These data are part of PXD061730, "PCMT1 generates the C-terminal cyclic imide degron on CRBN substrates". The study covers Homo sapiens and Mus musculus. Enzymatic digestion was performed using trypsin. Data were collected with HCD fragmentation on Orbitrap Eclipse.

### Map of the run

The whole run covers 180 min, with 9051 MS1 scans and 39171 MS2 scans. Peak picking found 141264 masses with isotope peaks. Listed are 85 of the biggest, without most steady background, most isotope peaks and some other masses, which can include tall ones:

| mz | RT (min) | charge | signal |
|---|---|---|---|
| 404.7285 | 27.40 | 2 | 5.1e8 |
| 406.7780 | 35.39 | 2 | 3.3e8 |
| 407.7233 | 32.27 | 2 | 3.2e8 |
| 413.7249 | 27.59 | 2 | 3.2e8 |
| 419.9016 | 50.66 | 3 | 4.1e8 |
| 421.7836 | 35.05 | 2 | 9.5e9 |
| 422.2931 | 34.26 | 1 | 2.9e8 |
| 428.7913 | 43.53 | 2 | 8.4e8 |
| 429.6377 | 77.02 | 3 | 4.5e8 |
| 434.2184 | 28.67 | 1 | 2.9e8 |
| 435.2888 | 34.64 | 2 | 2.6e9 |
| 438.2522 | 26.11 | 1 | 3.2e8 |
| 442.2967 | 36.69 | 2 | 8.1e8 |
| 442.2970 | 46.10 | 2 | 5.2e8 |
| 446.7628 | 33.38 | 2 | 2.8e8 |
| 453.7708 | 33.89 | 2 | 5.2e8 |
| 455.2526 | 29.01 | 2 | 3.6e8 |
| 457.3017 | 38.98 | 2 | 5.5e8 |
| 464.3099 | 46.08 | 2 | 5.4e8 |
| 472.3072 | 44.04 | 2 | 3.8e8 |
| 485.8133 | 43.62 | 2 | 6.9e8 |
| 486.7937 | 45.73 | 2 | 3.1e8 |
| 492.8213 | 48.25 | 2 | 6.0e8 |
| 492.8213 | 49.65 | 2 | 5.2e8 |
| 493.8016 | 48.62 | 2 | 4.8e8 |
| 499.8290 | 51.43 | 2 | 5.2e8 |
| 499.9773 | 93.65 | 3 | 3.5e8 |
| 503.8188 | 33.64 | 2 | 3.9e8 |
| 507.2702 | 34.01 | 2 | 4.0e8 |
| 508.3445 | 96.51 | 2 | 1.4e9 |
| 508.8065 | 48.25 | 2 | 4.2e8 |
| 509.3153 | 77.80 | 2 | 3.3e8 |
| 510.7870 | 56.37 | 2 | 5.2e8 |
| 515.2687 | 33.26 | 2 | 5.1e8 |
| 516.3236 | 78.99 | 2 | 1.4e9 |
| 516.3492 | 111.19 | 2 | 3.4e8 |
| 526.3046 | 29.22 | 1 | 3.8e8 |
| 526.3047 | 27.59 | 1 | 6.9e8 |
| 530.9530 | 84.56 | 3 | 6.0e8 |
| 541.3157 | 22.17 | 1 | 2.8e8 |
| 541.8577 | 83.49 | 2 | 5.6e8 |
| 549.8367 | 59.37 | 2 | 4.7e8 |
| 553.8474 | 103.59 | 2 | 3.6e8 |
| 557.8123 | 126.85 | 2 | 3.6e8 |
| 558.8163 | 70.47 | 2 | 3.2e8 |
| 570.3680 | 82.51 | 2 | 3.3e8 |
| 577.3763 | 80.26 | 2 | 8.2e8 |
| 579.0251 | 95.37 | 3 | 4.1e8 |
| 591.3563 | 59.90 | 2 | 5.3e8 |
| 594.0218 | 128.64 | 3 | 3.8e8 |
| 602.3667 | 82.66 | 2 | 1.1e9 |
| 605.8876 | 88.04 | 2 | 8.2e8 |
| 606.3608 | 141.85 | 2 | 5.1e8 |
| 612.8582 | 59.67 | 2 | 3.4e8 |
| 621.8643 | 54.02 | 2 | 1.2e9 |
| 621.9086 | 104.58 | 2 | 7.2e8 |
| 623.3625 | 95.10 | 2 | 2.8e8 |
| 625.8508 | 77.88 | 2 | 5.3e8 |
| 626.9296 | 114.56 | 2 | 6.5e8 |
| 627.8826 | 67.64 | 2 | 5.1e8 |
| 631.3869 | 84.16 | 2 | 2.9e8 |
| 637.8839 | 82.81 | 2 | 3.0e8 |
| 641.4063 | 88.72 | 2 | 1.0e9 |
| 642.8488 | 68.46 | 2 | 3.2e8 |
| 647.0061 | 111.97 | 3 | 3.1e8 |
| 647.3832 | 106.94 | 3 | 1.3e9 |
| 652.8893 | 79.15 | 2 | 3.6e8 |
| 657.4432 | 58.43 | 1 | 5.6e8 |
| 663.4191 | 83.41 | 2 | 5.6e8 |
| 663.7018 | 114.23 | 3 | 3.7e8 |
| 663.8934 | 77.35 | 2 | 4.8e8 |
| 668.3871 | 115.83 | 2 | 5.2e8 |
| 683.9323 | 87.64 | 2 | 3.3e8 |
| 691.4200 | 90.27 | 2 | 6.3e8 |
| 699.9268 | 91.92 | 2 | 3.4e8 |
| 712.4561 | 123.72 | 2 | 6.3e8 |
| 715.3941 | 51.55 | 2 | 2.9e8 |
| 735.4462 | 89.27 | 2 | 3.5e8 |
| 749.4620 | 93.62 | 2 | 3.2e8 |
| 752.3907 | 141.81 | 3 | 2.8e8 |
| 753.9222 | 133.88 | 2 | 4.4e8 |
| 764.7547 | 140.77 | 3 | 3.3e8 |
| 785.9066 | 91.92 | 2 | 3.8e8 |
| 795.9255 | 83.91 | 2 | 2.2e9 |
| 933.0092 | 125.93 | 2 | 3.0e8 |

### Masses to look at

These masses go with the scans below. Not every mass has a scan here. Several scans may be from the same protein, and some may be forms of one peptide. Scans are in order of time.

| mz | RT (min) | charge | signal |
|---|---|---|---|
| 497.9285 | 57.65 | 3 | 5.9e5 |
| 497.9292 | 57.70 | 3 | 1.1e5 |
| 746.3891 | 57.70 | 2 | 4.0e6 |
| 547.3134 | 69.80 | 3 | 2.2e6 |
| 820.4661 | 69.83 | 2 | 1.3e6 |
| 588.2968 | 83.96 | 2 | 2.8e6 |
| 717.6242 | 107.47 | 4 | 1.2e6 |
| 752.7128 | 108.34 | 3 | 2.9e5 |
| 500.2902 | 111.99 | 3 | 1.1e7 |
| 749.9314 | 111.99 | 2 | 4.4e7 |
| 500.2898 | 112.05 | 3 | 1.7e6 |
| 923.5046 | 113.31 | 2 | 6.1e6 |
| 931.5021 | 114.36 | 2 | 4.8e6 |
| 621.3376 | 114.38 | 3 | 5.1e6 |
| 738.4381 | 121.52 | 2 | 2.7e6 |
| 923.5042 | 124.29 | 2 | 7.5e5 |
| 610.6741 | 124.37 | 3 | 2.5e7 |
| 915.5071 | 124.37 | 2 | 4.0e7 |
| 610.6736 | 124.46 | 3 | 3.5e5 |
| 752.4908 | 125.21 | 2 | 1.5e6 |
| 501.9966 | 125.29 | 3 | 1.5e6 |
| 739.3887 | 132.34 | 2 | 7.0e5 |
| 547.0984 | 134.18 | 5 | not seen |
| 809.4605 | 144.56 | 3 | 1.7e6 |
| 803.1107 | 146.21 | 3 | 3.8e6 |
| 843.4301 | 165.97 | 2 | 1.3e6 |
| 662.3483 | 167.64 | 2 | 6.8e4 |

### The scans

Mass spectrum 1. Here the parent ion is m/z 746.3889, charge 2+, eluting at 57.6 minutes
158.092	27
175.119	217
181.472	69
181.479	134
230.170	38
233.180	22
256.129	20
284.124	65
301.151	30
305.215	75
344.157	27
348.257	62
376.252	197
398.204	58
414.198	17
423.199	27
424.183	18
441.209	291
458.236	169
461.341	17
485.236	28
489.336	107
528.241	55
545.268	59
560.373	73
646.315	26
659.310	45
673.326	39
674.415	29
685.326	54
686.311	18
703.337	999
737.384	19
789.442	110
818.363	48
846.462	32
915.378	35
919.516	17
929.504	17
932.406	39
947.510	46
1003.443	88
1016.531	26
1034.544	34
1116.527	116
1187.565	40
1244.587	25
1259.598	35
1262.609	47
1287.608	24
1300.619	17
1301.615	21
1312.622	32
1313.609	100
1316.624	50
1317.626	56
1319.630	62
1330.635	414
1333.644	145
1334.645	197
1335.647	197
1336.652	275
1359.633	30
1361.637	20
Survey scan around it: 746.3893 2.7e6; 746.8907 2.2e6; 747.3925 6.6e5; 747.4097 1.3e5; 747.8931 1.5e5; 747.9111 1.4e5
Assigned peaks: 175.119 (y1 +R); 458.236 (y4 +PGE); 545.268 (y5 +S); 646.315 (y6 +T); 703.337 (y7 +G); 818.363 (y8 +D); 932.406 (y9 +N); 1003.443 (y10 +A); 1116.527 (y11 +L); 376.252 (b1 +[+304.2071]-A); 489.336 (b2 +L); 560.373 (b3 +A); 674.415 (b4 +N); 789.442 (b5 +D); 846.462 (b6 +G); 947.510 (b7 +T); 1034.544 (b8 +S); 158.092 (y1-NH3); 344.157 (y3-NH3); 441.209 (y4-NH3); 528.241 (y5-NH3); 685.326 (y7-H2O); 686.311 (y7-NH3); 915.378 (y9-NH3); 929.504 (b7-H2O); 1016.531 (b8-H2O); 348.257 (a1); 461.341 (a2); 919.516 (a7); 737.384 (parent-H2O(2+)); 284.124 (internal-PGE); 414.198 (internal-LAND); 305.215 (tag ion)
Candidate peptides:
1. [+304.2071]-ALANDGTSPGER - 0.99
Protein: SH2B adapter protein 1 (Sh2b1, Q91ZM2)

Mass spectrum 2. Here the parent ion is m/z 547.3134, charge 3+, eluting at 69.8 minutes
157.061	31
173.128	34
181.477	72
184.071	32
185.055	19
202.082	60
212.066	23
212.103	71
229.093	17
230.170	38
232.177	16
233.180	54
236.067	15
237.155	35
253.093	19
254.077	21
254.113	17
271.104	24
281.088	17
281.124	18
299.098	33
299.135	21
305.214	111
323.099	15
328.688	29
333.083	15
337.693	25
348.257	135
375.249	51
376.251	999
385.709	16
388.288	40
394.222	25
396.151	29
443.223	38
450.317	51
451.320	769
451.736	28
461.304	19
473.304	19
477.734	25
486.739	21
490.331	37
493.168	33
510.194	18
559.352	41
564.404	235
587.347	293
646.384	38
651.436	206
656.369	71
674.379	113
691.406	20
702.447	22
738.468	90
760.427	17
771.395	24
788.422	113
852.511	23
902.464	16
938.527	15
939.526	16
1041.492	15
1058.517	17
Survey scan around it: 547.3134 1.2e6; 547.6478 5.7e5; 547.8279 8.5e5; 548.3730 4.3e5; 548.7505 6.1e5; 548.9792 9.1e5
Assigned peaks: 451.320 (y1 +K[+304.2071]); 564.404 (y2 +I); 651.436 (y3 +S); 738.468 (y4 +S); 852.511 (y5 +N); 376.251 (b1 +[+304.2071]-A); 473.304 (b2 +P); 587.347 (b3 +N); 674.379 (b4 +S); 788.422 (b5 +N); 902.464 (b6 +N); 656.369 (b4-H2O); 771.395 (b5-NH3); 1058.517 (b8-H2O); 348.257 (a1); 559.352 (a3); 646.384 (a4); 760.427 (a5); 184.071 (internal-NS-H2O); 202.082 (internal-NS); 212.103 (internal-PN); 229.093 (internal-NN); 281.124 (internal-PNS-H2O); 299.135 (internal-PNS); 305.214 (tag ion)
Candidate peptides:
1. [+304.2071]-APNSNNSSIK[+304.2071] - 0.99
Protein: Mitochondrial inner membrane protein OXA1L (Oxa1l, Q8BGA9)

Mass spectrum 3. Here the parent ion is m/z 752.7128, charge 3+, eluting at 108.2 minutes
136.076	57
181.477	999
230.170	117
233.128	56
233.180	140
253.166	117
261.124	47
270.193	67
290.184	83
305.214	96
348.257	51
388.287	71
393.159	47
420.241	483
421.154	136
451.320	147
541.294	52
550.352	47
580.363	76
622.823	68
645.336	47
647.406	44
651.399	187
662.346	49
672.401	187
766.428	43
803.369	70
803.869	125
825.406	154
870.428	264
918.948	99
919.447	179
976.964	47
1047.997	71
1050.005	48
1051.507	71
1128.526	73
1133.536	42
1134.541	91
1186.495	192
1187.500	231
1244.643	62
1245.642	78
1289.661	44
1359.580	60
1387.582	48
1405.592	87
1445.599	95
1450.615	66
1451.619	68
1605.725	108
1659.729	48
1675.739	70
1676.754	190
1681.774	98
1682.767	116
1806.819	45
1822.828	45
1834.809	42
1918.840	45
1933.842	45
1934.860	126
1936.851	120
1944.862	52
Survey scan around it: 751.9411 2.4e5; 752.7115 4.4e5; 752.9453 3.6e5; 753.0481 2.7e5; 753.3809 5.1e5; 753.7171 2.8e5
Assigned peaks: 451.320 (y1 +K[+304.2071]); 580.363 (y2 +E); 651.399 (y3 +A); 766.428 (y4 +D); 918.948 (y11(2+)); 420.241 (b1 +[+304.2071]-D); 1605.725 (b9); 803.369 (b9(2+)); 672.401 (b3-NH3); 1659.729 (b10-NH3); 421.154 (internal-PYC[+57.0215]); 136.076 (imm Y); 305.214 (tag ion); 803.869 (b9(2+) isotope); 919.447 (y11(2+) isotope)
Candidate peptides:
1. [+304.2071]-DIRPYC[+57.0215]YW[+31.9898]DAEK[+304.2071] - 0.35
Protein: Aspartate aminotransferase, cytoplasmic (Got1, P05201), if the peptide is right

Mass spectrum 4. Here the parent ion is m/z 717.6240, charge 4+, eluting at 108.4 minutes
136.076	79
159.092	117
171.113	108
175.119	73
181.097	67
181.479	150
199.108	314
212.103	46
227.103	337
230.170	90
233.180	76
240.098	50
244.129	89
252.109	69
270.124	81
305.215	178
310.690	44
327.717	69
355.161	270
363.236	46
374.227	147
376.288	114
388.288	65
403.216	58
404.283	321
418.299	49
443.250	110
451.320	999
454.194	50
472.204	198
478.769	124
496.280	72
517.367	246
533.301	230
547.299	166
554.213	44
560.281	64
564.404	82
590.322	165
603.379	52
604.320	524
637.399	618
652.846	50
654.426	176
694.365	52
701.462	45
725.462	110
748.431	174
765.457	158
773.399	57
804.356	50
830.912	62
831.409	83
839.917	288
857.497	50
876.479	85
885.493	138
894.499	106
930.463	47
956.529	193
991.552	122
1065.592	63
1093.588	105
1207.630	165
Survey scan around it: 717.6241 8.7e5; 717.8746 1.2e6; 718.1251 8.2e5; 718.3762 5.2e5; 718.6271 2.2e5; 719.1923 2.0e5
Assigned peaks: 451.320 (y1 +K[+304.2071]); 637.399 (y2 +W); 765.457 (y3 +Q); 894.499 (y4 +E); 991.552 (y5 +P); 496.280 (y5(2+)); 404.283 (b1 +[+304.2071]-V); 517.367 (b2 +L); 654.426 (b3 +H); 327.717 (b3(2+)); 725.462 (b4 +A); 363.236 (b4(2+)); 885.493 (b5 +C[+57.0215]); 443.250 (b5(2+)); 956.529 (b6 +A); 478.769 (b6(2+)); 1093.588 (b7 +H); 547.299 (b7(2+)); 1207.630 (b8 +N); 604.320 (b8(2+)); 403.216 (b8(3+)); 652.846 (b9(2+) +P); 839.917 (b13(2+)); 560.281 (b13(3+)); 310.690 (y2-NH3(2+)); 748.431 (y3-NH3); 694.365 (b10-H2O(2+)); 773.399 (b12-H2O(2+)); 830.912 (b13-H2O(2+)); 831.409 (b13-NH3(2+)); 930.463 (b15-NH3(2+)); 376.288 (a1); 857.497 (a5); 1065.592 (a7); 171.113 (internal-PT-CO); 181.097 (internal-PT-H2O); 199.108 (internal-PT); 212.103 (internal-NP); 227.103 (internal-PE); 252.109 (internal-HN); 355.161 (internal-PEQ); 472.204 (internal-PTGTD); 159.092 (imm W); 305.215 (tag ion)
Candidate peptides:
1. [+304.2071]-VLHAC[+57.0215]AHNPTGTDPTPEQWK[+304.2071] - 0.99
Protein: Aspartate aminotransferase, cytoplasmic (Got1, P05201)

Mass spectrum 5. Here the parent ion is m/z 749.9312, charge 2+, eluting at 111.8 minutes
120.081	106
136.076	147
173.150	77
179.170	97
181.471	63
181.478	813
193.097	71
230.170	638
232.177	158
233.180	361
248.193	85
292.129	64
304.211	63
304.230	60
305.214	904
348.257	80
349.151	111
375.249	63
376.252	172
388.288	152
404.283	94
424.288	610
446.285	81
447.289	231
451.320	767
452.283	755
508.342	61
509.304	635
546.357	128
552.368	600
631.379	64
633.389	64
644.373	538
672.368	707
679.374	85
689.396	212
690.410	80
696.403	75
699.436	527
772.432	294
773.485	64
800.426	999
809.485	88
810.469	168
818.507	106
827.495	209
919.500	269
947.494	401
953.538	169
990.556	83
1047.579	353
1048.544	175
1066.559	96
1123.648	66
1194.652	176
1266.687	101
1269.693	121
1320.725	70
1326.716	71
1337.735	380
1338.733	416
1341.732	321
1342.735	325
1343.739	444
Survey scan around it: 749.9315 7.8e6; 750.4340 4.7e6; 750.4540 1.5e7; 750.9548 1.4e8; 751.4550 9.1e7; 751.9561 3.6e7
Assigned peaks: 451.320 (y1 +K[+304.2071]); 552.368 (y2 +T); 699.436 (y3 +F); 827.495 (y4 +Q); 990.556 (y5 +Y); 1047.579 (y6 +G); 452.283 (b1 +[+304.2071]-F); 509.304 (b2 +G); 672.368 (b3 +Y); 800.426 (b4 +Q); 947.494 (b5 +F); 1048.544 (b6 +T); 809.485 (y4-H2O); 810.469 (y4-NH3); 424.288 (a1); 644.373 (a3); 772.432 (a4); 919.500 (a5); 292.129 (internal-YQ); 349.151 (internal-GYQ); 120.081 (imm F); 136.076 (imm Y); 305.214 (tag ion)
Candidate peptides:
1. [+304.2071]-FGYQFTK[+304.2071] - 0.99
Protein: Tropomodulin-2 (Tmod2, Q9JKK7)

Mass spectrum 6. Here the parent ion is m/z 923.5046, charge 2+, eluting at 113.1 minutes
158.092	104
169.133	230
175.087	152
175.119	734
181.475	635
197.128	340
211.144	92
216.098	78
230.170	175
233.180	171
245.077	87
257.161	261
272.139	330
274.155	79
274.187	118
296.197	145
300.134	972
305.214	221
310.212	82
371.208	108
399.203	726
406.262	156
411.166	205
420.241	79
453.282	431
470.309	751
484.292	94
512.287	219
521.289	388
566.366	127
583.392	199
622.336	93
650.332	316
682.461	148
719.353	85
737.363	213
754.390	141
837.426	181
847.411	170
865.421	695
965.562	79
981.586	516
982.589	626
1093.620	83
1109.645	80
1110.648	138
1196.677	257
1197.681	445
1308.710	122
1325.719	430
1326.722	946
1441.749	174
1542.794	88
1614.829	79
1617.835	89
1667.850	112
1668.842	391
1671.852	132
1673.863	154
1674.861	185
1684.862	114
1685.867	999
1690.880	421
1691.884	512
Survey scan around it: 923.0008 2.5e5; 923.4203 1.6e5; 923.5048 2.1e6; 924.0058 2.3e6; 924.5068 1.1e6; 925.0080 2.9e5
Assigned peaks: 175.119 (y1 +R); 274.187 (y2 +V); 470.309 (y4 +PV); 583.392 (y5 +L); 682.461 (y6 +V); 981.586 (y8 +PW[+15.9949]); 1109.645 (y9 +Q); 1196.677 (y10 +S); 1325.719 (y11 +E); 406.262 (b1 +[+304.2071]-T); 521.289 (b2 +D); 650.332 (b3 +E); 737.363 (b4 +S); 865.421 (b5 +Q); 158.092 (y1-NH3); 257.161 (y2-NH3); 453.282 (y4-NH3); 566.366 (y5-NH3); 719.353 (b4-H2O); 847.411 (b5-H2O); 622.336 (a3); 837.426 (a5); 296.197 (internal-PVV); 310.212 (internal-VLP); 399.203 (internal-PW[+15.9949]V); 512.287 (internal-PW[+15.9949]VL); 305.214 (tag ion); 982.589 (y8 isotope)
Candidate peptides:
1. [+304.2071]-TDESQPW[+15.9949]VLPVVR - 0.60
2. [+304.2071]-TDESQP[+15.9949]WVLPVVR - 0.10
The fragments leave the site open.
Protein: Aspartate aminotransferase, cytoplasmic (Got1, P05201), if the peptide is right

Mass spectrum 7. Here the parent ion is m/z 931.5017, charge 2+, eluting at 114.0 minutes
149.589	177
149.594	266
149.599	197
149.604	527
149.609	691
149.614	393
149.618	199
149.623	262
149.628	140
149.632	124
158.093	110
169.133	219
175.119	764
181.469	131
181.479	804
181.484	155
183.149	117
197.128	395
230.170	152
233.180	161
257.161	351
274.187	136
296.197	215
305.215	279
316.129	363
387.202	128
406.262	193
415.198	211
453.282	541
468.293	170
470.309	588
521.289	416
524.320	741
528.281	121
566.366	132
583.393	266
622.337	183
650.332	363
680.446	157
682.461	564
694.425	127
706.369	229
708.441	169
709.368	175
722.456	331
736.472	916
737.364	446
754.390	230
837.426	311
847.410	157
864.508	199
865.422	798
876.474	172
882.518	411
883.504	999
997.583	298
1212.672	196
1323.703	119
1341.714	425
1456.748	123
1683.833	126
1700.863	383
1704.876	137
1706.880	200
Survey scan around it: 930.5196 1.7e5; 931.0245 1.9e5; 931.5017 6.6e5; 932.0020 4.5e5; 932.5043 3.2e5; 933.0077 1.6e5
Assigned peaks: 175.119 (y1 +R); 274.187 (y2 +V); 470.309 (y4 +PV); 583.393 (y5 +L); 682.461 (y6 +V); 997.583 (y8 +PW[+31.9898]); 1212.672 (y10 +SQ); 1341.714 (y11 +E); 1456.748 (y12 +D); 406.262 (b1 +[+304.2071]-T); 521.289 (b2 +D); 650.332 (b3 +E); 737.364 (b4 +S); 865.422 (b5 +Q); 158.093 (y1-NH3); 257.161 (y2-NH3); 453.282 (y4-NH3); 566.366 (y5-NH3); 883.504 (y7-NH3); 1323.703 (y11-H2O); 847.410 (b5-H2O); 622.337 (a3); 709.368 (a4); 837.426 (a5); 169.133 (internal-PV-CO); 197.128 (internal-PV); 296.197 (internal-PVV); 316.129 (internal-PW[+31.9898]); 415.198 (internal-PW[+31.9898]V); 528.281 (internal-PW[+31.9898]VL); 305.215 (tag ion)
Candidate peptides:
1. [+304.2071]-TDESQPW[+31.9898]VLPVVR - 0.90
Protein: Aspartate aminotransferase, cytoplasmic (Got1, P05201)

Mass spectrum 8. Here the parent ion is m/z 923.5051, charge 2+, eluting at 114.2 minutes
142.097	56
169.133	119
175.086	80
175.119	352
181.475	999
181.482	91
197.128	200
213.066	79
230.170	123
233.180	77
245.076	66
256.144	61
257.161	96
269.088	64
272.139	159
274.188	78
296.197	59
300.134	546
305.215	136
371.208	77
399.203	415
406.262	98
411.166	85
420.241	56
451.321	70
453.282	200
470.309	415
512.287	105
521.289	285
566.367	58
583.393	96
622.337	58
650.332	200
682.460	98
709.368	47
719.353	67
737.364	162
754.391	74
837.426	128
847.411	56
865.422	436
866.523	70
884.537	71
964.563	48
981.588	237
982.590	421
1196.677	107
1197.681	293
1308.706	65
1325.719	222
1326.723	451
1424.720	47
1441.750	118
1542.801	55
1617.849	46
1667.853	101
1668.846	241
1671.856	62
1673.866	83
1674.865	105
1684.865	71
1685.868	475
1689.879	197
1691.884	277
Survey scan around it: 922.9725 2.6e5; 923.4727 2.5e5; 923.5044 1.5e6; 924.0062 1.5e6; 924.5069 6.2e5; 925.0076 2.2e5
Against scan 7, the neutral mass is about 15.99 Da lighter. The peaks in common include that scan's b3, b4, b5, y1, y2, y4, y5 and y6. Shifted by that mass: scan 7's y8 to 981.588, y10 to 1196.677, y11 to 1325.719.
Assigned peaks: 175.119 (y1 +R); 274.188 (y2 +V); 470.309 (y4 +PV); 583.393 (y5 +L); 682.460 (y6 +V); 884.537 (y7 +W[+15.9949]); 981.588 (y8 +P); 1196.677 (y10 +SQ); 1325.719 (y11 +E); 406.262 (b1 +[+304.2071]-T); 521.289 (b2 +D); 650.332 (b3 +E); 737.364 (b4 +S); 865.422 (b5 +Q); 257.161 (y2-NH3); 453.282 (y4-NH3); 566.367 (y5-NH3); 964.563 (y8-NH3); 1308.706 (y11-NH3); 719.353 (b4-H2O); 847.411 (b5-H2O); 622.337 (a3); 709.368 (a4); 837.426 (a5); 296.197 (internal-PVV); 399.203 (internal-PW[+15.9949]V); 512.287 (internal-PW[+15.9949]VL); 305.215 (tag ion)
Candidate peptides:
1. [+304.2071]-TDESQPW[+15.9949]VLPVVR - 0.75
Protein: Aspartate aminotransferase, cytoplasmic (Got1, P05201), if the peptide is right

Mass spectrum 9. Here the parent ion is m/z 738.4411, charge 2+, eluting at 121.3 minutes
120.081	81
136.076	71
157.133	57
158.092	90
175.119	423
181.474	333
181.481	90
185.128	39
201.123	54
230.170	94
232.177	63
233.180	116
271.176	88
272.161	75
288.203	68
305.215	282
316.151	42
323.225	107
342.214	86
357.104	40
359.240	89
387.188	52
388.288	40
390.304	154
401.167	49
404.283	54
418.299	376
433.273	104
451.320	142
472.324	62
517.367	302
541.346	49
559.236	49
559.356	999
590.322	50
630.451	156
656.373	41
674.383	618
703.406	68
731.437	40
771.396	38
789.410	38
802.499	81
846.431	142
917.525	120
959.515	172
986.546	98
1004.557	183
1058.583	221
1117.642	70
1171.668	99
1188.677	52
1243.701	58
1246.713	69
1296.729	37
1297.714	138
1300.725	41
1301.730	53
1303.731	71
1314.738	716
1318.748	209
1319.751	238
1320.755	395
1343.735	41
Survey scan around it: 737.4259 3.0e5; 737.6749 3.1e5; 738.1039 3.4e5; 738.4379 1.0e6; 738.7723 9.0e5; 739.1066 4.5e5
Assigned peaks: 175.119 (y1 +R); 288.203 (y2 +I); 359.240 (y3 +A); 472.324 (y4 +L); 559.356 (y5 +S); 674.383 (y6 +N[+0.9840]); 789.410 (y7 +D); 846.431 (y8 +G); 959.515 (y9 +L); 1058.583 (y10 +V); 418.299 (b1 +[+304.2071]-L); 517.367 (b2 +V); 630.451 (b3 +L); 802.499 (b5 +GD); 917.525 (b6 +N[+0.9840]); 1004.557 (b7 +S); 1117.642 (b8 +L); 1188.677 (b9 +A); 158.092 (y1-NH3); 271.176 (y2-NH3); 342.214 (y3-NH3); 541.346 (y5-H2O); 656.373 (y6-H2O); 771.396 (y7-H2O); 986.546 (b7-H2O); 390.304 (a1); 157.133 (internal-LA-CO); 185.128 (internal-LA); 201.123 (internal-SL); 272.161 (internal-SLA); 316.151 (internal-N[+0.9840]SL); 387.188 (internal-N[+0.9840]SLA); 401.167 (internal-LGDN[+0.9840]); 305.215 (tag ion)
Candidate peptides:
1. [+304.2071]-LVLGDN[+0.9840]SLAIR - 0.99
Protein: Aspartate aminotransferase, cytoplasmic (Got1, P05201)

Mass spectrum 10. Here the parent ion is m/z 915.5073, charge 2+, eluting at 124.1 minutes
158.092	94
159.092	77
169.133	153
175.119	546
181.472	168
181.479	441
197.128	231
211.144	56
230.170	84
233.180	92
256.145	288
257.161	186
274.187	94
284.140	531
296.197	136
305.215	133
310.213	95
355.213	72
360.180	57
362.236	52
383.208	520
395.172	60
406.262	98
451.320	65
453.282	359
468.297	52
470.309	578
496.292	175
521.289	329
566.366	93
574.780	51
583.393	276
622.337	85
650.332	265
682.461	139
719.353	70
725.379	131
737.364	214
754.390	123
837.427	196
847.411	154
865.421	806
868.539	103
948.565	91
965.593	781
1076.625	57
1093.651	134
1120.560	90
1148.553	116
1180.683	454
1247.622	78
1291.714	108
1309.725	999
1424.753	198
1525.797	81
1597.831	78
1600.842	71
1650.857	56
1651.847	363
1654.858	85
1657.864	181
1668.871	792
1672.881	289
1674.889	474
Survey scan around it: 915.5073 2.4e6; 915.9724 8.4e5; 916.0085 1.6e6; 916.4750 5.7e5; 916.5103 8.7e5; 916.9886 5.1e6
Compared with scan 7, the neutral mass is about 31.99 Da lighter. The peaks in common include that scan's b3, b4, b5, y1, y2, y4, y5 and y6. Moved by the same mass: that scan's y8 to 965.593, y10 to 1180.683, y11 to 1309.725, y12 to 1424.753.
Assigned peaks: 175.119 (y1 +R); 274.187 (y2 +V); 470.309 (y4 +PV); 583.393 (y5 +L); 682.461 (y6 +V); 868.539 (y7 +W); 965.593 (y8 +P); 1093.651 (y9 +Q); 1180.683 (y10 +S); 1309.725 (y11 +E); 1424.753 (y12 +D); 406.262 (b1 +[+304.2071]-T); 521.289 (b2 +D); 650.332 (b3 +E); 737.364 (b4 +S); 865.421 (b5 +Q); 1148.553 (b7 +PW); 1247.622 (b8 +V); 158.092 (y1-NH3); 257.161 (y2-NH3); 453.282 (y4-NH3); 566.366 (y5-NH3); 948.565 (y8-NH3); 1076.625 (y9-NH3); 1291.714 (y11-H2O); 719.353 (b4-H2O); 847.411 (b5-H2O); 622.337 (a3); 837.427 (a5); 1120.560 (a7); 169.133 (internal-PV-CO); 197.128 (internal-PV); 211.144 (internal-LP); 256.145 (internal-PW-CO); 284.140 (internal-PW); 296.197 (internal-PVV); 310.213 (internal-VLP); 383.208 (internal-PWV); 496.292 (internal-PWVL); 159.092 (imm W); 305.215 (tag ion)
Candidate peptides:
1. [+304.2071]-TDESQPWVLPVVR - 0.99
Protein: Aspartate aminotransferase, cytoplasmic (Got1, P05201)

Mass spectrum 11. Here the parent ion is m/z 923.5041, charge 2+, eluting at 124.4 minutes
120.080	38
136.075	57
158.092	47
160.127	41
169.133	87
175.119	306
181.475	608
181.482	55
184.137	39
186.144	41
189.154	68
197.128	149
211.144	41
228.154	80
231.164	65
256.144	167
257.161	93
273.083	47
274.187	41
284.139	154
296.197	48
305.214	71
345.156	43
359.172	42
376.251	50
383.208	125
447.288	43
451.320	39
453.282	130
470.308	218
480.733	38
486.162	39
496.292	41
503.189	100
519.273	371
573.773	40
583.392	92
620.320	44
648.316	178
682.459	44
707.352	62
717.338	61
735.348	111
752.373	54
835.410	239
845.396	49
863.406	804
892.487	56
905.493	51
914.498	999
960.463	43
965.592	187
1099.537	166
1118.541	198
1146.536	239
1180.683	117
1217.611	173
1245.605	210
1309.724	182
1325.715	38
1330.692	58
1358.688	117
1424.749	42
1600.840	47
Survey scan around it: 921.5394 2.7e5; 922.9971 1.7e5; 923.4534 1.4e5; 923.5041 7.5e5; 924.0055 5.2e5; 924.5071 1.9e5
Assigned peaks: none made
Candidate peptides: no peptide assigned

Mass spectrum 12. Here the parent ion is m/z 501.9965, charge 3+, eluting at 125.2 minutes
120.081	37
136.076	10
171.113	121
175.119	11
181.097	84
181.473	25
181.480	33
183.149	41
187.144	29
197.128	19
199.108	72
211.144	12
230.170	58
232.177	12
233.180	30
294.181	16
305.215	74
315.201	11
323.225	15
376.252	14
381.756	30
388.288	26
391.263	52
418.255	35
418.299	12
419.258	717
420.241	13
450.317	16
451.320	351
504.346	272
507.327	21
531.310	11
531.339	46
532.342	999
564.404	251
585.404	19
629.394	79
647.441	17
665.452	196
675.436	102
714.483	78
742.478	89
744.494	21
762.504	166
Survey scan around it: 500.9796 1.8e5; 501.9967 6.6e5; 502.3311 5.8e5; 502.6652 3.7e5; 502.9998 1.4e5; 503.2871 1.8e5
Assigned peaks: 451.320 (y1 +K[+304.2071]); 564.404 (y2 +L); 665.452 (y3 +T); 762.504 (y4 +P); 381.756 (y4(2+)); 419.258 (b1 +[+304.2071]-N); 532.342 (b2 +I); 629.394 (b3 +P); 742.478 (b4 +I); 647.441 (y3-H2O); 744.494 (y4-H2O); 391.263 (a1); 504.346 (a2); 714.483 (a4); 171.113 (internal-PT-CO); 181.097 (internal-PT-H2O); 183.149 (internal-IP-CO); 199.108 (internal-PT); 211.144 (internal-IP); 305.215 (tag ion)
Candidate peptides:
1. [+304.2071]-NIPIPTLK[+304.2071] - 0.99
Protein: Tropomodulin-2 (Tmod2, Q9JKK7) (or a close relative)

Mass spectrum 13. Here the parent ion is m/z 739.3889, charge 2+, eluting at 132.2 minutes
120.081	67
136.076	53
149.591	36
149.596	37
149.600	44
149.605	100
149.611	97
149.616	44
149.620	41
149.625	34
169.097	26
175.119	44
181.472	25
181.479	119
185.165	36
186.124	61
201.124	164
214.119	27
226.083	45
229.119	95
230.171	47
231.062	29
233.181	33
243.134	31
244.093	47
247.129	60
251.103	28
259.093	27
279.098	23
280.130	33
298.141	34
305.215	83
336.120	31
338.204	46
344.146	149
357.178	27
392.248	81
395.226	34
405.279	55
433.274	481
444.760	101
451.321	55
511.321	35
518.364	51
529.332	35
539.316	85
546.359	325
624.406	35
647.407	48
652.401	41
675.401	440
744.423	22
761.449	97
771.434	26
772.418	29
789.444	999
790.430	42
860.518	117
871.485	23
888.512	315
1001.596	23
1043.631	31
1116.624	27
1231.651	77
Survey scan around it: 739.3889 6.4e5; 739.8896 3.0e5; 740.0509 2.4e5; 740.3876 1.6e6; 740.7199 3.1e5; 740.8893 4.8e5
Assigned peaks: 247.129 (y2 +LD); 433.274 (b1 +[+304.2071]-Q); 546.359 (b2 +L); 675.401 (b3 +E); 789.444 (b4 +N); 888.512 (b5 +V); 1001.596 (b6 +L); 1116.624 (b7 +D); 1231.651 (b8 +D); 229.119 (y2-H2O); 344.146 (y3-H2O); 529.332 (b2-NH3); 771.434 (b4-H2O); 772.418 (b4-NH3); 871.485 (b5-NH3); 405.279 (a1); 518.364 (a2); 647.407 (a3); 761.449 (a4); 860.518 (a5); 186.124 (internal-NV-CO); 214.119 (internal-NV); 226.083 (internal-EN-H2O); 231.062 (internal-DD); 243.134 (internal-LE); 244.093 (internal-EN); 357.178 (internal-LEN); 305.215 (tag ion)
Candidate peptides:
1. [+304.2071]-QLENVLDDLD - 0.99
Protein: Tropomodulin-2 (Tmod2, Q9JKK7)

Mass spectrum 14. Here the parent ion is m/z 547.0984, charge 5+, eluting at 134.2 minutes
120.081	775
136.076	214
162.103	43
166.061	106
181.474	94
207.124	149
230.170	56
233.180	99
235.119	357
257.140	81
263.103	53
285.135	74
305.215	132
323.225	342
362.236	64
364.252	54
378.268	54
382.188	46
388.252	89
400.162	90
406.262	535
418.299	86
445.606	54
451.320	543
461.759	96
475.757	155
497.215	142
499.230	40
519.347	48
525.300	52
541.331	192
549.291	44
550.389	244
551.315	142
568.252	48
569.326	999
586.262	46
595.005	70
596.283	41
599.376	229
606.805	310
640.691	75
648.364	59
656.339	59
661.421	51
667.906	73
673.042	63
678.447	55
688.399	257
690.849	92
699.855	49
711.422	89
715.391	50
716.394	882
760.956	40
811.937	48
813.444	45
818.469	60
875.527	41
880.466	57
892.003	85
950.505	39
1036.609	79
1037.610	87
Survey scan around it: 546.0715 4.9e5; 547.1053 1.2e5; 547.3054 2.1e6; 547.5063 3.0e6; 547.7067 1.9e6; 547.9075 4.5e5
Assigned peaks: none made
Candidate peptides: no reliable match

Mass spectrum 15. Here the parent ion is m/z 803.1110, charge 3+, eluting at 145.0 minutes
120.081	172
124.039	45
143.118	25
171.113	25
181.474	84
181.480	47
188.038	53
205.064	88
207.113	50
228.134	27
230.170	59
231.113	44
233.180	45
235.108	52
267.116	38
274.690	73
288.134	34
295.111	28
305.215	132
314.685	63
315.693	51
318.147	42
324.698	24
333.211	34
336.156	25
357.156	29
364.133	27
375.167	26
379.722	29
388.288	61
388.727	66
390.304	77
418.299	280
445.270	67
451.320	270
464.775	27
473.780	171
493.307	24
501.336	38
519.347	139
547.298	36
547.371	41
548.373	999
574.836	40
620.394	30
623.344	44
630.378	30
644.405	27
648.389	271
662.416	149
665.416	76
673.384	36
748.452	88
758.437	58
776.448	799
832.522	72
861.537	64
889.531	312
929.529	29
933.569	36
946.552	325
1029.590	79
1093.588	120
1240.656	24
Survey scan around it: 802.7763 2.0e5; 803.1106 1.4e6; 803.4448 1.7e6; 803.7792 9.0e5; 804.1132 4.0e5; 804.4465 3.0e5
Assigned peaks: 451.320 (y1 +K[+304.2071]); 548.373 (y2 +P); 274.690 (y2(2+)); 662.416 (y3 +N); 832.522 (y5 +GL); 933.569 (y6 +T); 418.299 (b1 +[+304.2071]-I); 519.347 (b2 +T); 648.389 (b3 +E); 776.448 (b4 +Q); 889.531 (b5 +I); 946.552 (b6 +G); 1093.588 (b7 +M[+15.9949]); 1240.656 (b8 +F); 644.405 (y3-H2O); 501.336 (b2-H2O); 630.378 (b3-H2O); 758.437 (b4-H2O); 929.529 (b6-NH3); 1029.590 (b7-CH4SO); 390.304 (a1); 620.394 (a3); 748.452 (a4); 861.537 (a5); 143.118 (internal-IG-CO); 171.113 (internal-IG); 205.064 (internal-GM[+15.9949]); 207.113 (internal-FS-CO); 228.134 (internal-LN); 235.108 (internal-FS); 267.116 (internal-M[+15.9949]F-CO); 295.111 (internal-M[+15.9949]F); 318.147 (internal-IGM[+15.9949]); 336.156 (internal-SFT); 120.081 (imm F); 305.215 (tag ion)
Candidate peptides:
1. [+304.2071]-ITEQIGM[+15.9949]FSFTGLNPK[+304.2071] - 0.99
Protein: Aspartate aminotransferase, cytoplasmic (Got1, P05201)

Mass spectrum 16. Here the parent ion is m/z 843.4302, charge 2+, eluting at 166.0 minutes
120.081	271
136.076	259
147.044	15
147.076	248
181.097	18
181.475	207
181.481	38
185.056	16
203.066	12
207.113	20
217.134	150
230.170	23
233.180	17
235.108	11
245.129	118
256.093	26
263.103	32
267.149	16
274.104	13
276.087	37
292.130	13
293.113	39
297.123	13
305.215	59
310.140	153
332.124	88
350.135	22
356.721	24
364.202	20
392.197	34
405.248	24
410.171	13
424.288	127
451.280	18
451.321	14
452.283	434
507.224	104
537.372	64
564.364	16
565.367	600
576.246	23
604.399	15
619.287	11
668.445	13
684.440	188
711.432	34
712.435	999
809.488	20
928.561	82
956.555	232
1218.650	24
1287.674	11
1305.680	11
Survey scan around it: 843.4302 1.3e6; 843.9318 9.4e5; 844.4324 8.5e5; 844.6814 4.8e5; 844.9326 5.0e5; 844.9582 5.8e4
Assigned peaks: 147.076 (y1 +Q); 310.140 (y2 +Y); 452.283 (b1 +[+304.2071]-F); 565.367 (b2 +L); 712.435 (b3 +F); 809.488 (b4 +P); 956.555 (b5 +F); 1218.650 (b7 +FD); 1305.680 (b8 +S); 292.130 (y2-H2O); 293.113 (y2-NH3); 1287.674 (b8-H2O); 424.288 (a1); 537.372 (a2); 684.440 (a3); 928.561 (a5); 185.056 (internal-DS-H2O); 203.066 (internal-DS); 207.113 (internal-AY-CO); 217.134 (internal-FP-CO); 235.108 (internal-AY); 245.129 (internal-FP); 256.093 (internal-DSA-H2O); 263.103 (internal-FD); 274.104 (internal-DSA); 332.124 (internal-FDS-H2O); 350.135 (internal-FDS); 392.197 (internal-FPF); 410.171 (internal-FFD); 507.224 (internal-PFFD); 120.081 (imm F); 136.076 (imm Y); 305.215 (tag ion)
Candidate peptides:
1. [+304.2071]-FLFPFFDSAYQ - 0.99
Protein: Aspartate aminotransferase, cytoplasmic (Got1, P05201)

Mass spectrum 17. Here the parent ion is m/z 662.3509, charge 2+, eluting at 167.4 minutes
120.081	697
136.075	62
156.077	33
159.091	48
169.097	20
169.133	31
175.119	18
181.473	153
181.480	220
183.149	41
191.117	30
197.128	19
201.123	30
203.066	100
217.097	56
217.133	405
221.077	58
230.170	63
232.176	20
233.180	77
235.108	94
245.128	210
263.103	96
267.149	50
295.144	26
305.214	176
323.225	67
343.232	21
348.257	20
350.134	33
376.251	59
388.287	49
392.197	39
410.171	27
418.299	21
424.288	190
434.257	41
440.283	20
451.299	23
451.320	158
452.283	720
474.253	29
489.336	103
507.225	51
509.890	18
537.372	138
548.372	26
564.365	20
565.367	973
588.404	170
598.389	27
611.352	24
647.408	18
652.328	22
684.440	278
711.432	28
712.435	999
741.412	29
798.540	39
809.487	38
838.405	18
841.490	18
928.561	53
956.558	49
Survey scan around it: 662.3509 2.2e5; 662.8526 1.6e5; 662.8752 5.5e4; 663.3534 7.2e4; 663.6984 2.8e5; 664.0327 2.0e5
Against scan 16, this peptide measures about 362.16 Da lighter. Recurring here: scan 16's b1, b2, b3, b4 and b5.
Assigned peaks: 221.077 (y2 +DS); 452.283 (b1 +[+304.2071]-F); 565.367 (b2 +L); 712.435 (b3 +F); 809.487 (b4 +P); 956.558 (b5 +F); 203.066 (y2-H2O); 350.134 (y3-H2O); 424.288 (a1); 537.372 (a2); 684.440 (a3); 928.561 (a5); 217.133 (internal-FP-CO); 235.108 (internal-FD-CO); 245.128 (internal-FP); 263.103 (internal-FD); 267.149 (internal-FF-CO); 295.144 (internal-FF); 392.197 (internal-FPF); 410.171 (internal-FFD); 507.225 (internal-PFFD); 120.081 (imm F); 305.214 (tag ion)
Candidate peptides:
1. [+304.2071]-FLFPFFDS - 0.98
Protein: Aspartate aminotransferase, cytoplasmic (Got1, P05201)

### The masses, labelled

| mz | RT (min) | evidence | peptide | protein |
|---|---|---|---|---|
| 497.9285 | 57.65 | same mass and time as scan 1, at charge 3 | [+304.2071]-ALANDGTSPGER | Sh2b1 |
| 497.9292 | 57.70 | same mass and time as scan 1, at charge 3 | [+304.2071]-ALANDGTSPGER | Sh2b1 |
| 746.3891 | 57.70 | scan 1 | [+304.2071]-ALANDGTSPGER | Sh2b1 |
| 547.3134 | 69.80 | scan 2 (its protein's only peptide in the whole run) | [+304.2071]-APNSNNSSIK[+304.2071] | Oxa1l (rests on one peptide) |
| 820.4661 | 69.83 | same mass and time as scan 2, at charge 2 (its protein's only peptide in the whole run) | [+304.2071]-APNSNNSSIK[+304.2071] | Oxa1l (rests on one peptide) |
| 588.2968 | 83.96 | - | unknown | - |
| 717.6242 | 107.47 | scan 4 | [+304.2071]-VLHAC[+57.0215]AHNPTGTDPTPEQWK[+304.2071] | Got1 |
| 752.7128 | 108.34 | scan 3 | [+304.2071]-DIRPYC[+57.0215]YW[+31.9898]DAEK[+304.2071] (only a guess) | Got1, if the peptide is right |
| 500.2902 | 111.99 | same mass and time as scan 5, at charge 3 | [+304.2071]-FGYQFTK[+304.2071] | Tmod2 |
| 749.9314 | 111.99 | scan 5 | [+304.2071]-FGYQFTK[+304.2071] | Tmod2 |
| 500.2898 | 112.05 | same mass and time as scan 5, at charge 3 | [+304.2071]-FGYQFTK[+304.2071] | Tmod2 |
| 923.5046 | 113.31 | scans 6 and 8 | [+304.2071]-TDESQPW[+15.9949]VLPVVR (uncertain) | Got1, if the peptide is right |
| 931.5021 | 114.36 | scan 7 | [+304.2071]-TDESQPW[+31.9898]VLPVVR | Got1 |
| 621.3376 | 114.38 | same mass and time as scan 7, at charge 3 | [+304.2071]-TDESQPW[+31.9898]VLPVVR | Got1 |
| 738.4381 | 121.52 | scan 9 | [+304.2071]-LVLGDN[+0.9840]SLAIR | Got1 |
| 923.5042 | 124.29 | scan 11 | unknown | - |
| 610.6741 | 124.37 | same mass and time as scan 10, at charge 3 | [+304.2071]-TDESQPWVLPVVR | Got1 |
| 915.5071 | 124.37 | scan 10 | [+304.2071]-TDESQPWVLPVVR | Got1 |
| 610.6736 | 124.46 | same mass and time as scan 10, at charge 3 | [+304.2071]-TDESQPWVLPVVR | Got1 |
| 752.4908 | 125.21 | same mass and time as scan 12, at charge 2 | [+304.2071]-NIPIPTLK[+304.2071] | Tmod2 (or a close relative) |
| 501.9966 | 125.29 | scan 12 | [+304.2071]-NIPIPTLK[+304.2071] | Tmod2 (or a close relative) |
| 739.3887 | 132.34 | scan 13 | [+304.2071]-QLENVLDDLD | Tmod2 |
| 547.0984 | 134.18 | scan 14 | unknown | - |
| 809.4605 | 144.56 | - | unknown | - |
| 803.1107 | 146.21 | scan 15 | [+304.2071]-ITEQIGM[+15.9949]FSFTGLNPK[+304.2071] | Got1 |
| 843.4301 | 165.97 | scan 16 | [+304.2071]-FLFPFFDSAYQ | Got1 |
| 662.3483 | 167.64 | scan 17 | [+304.2071]-FLFPFFDS | Got1 |

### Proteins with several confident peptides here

- Scans 4, 7, 9, 10, 15, 16 and 17: 6 peptides of Aspartate aminotransferase, cytoplasmic (Got1, P05201). These scans cover residues 43-55, 87-97, 188-207, 217-227 and 354-369 of its 413 residues. Scans 3, 6 and 8 may belong here too.
- Scans 5, 12 and 13: 3 peptides of Tropomodulin-2 (Tmod2, Q9JKK7). These scans cover residues 31-40, 209-216 and 317-323 of its 351 residues. 1 of the peptides could also come from a close relative.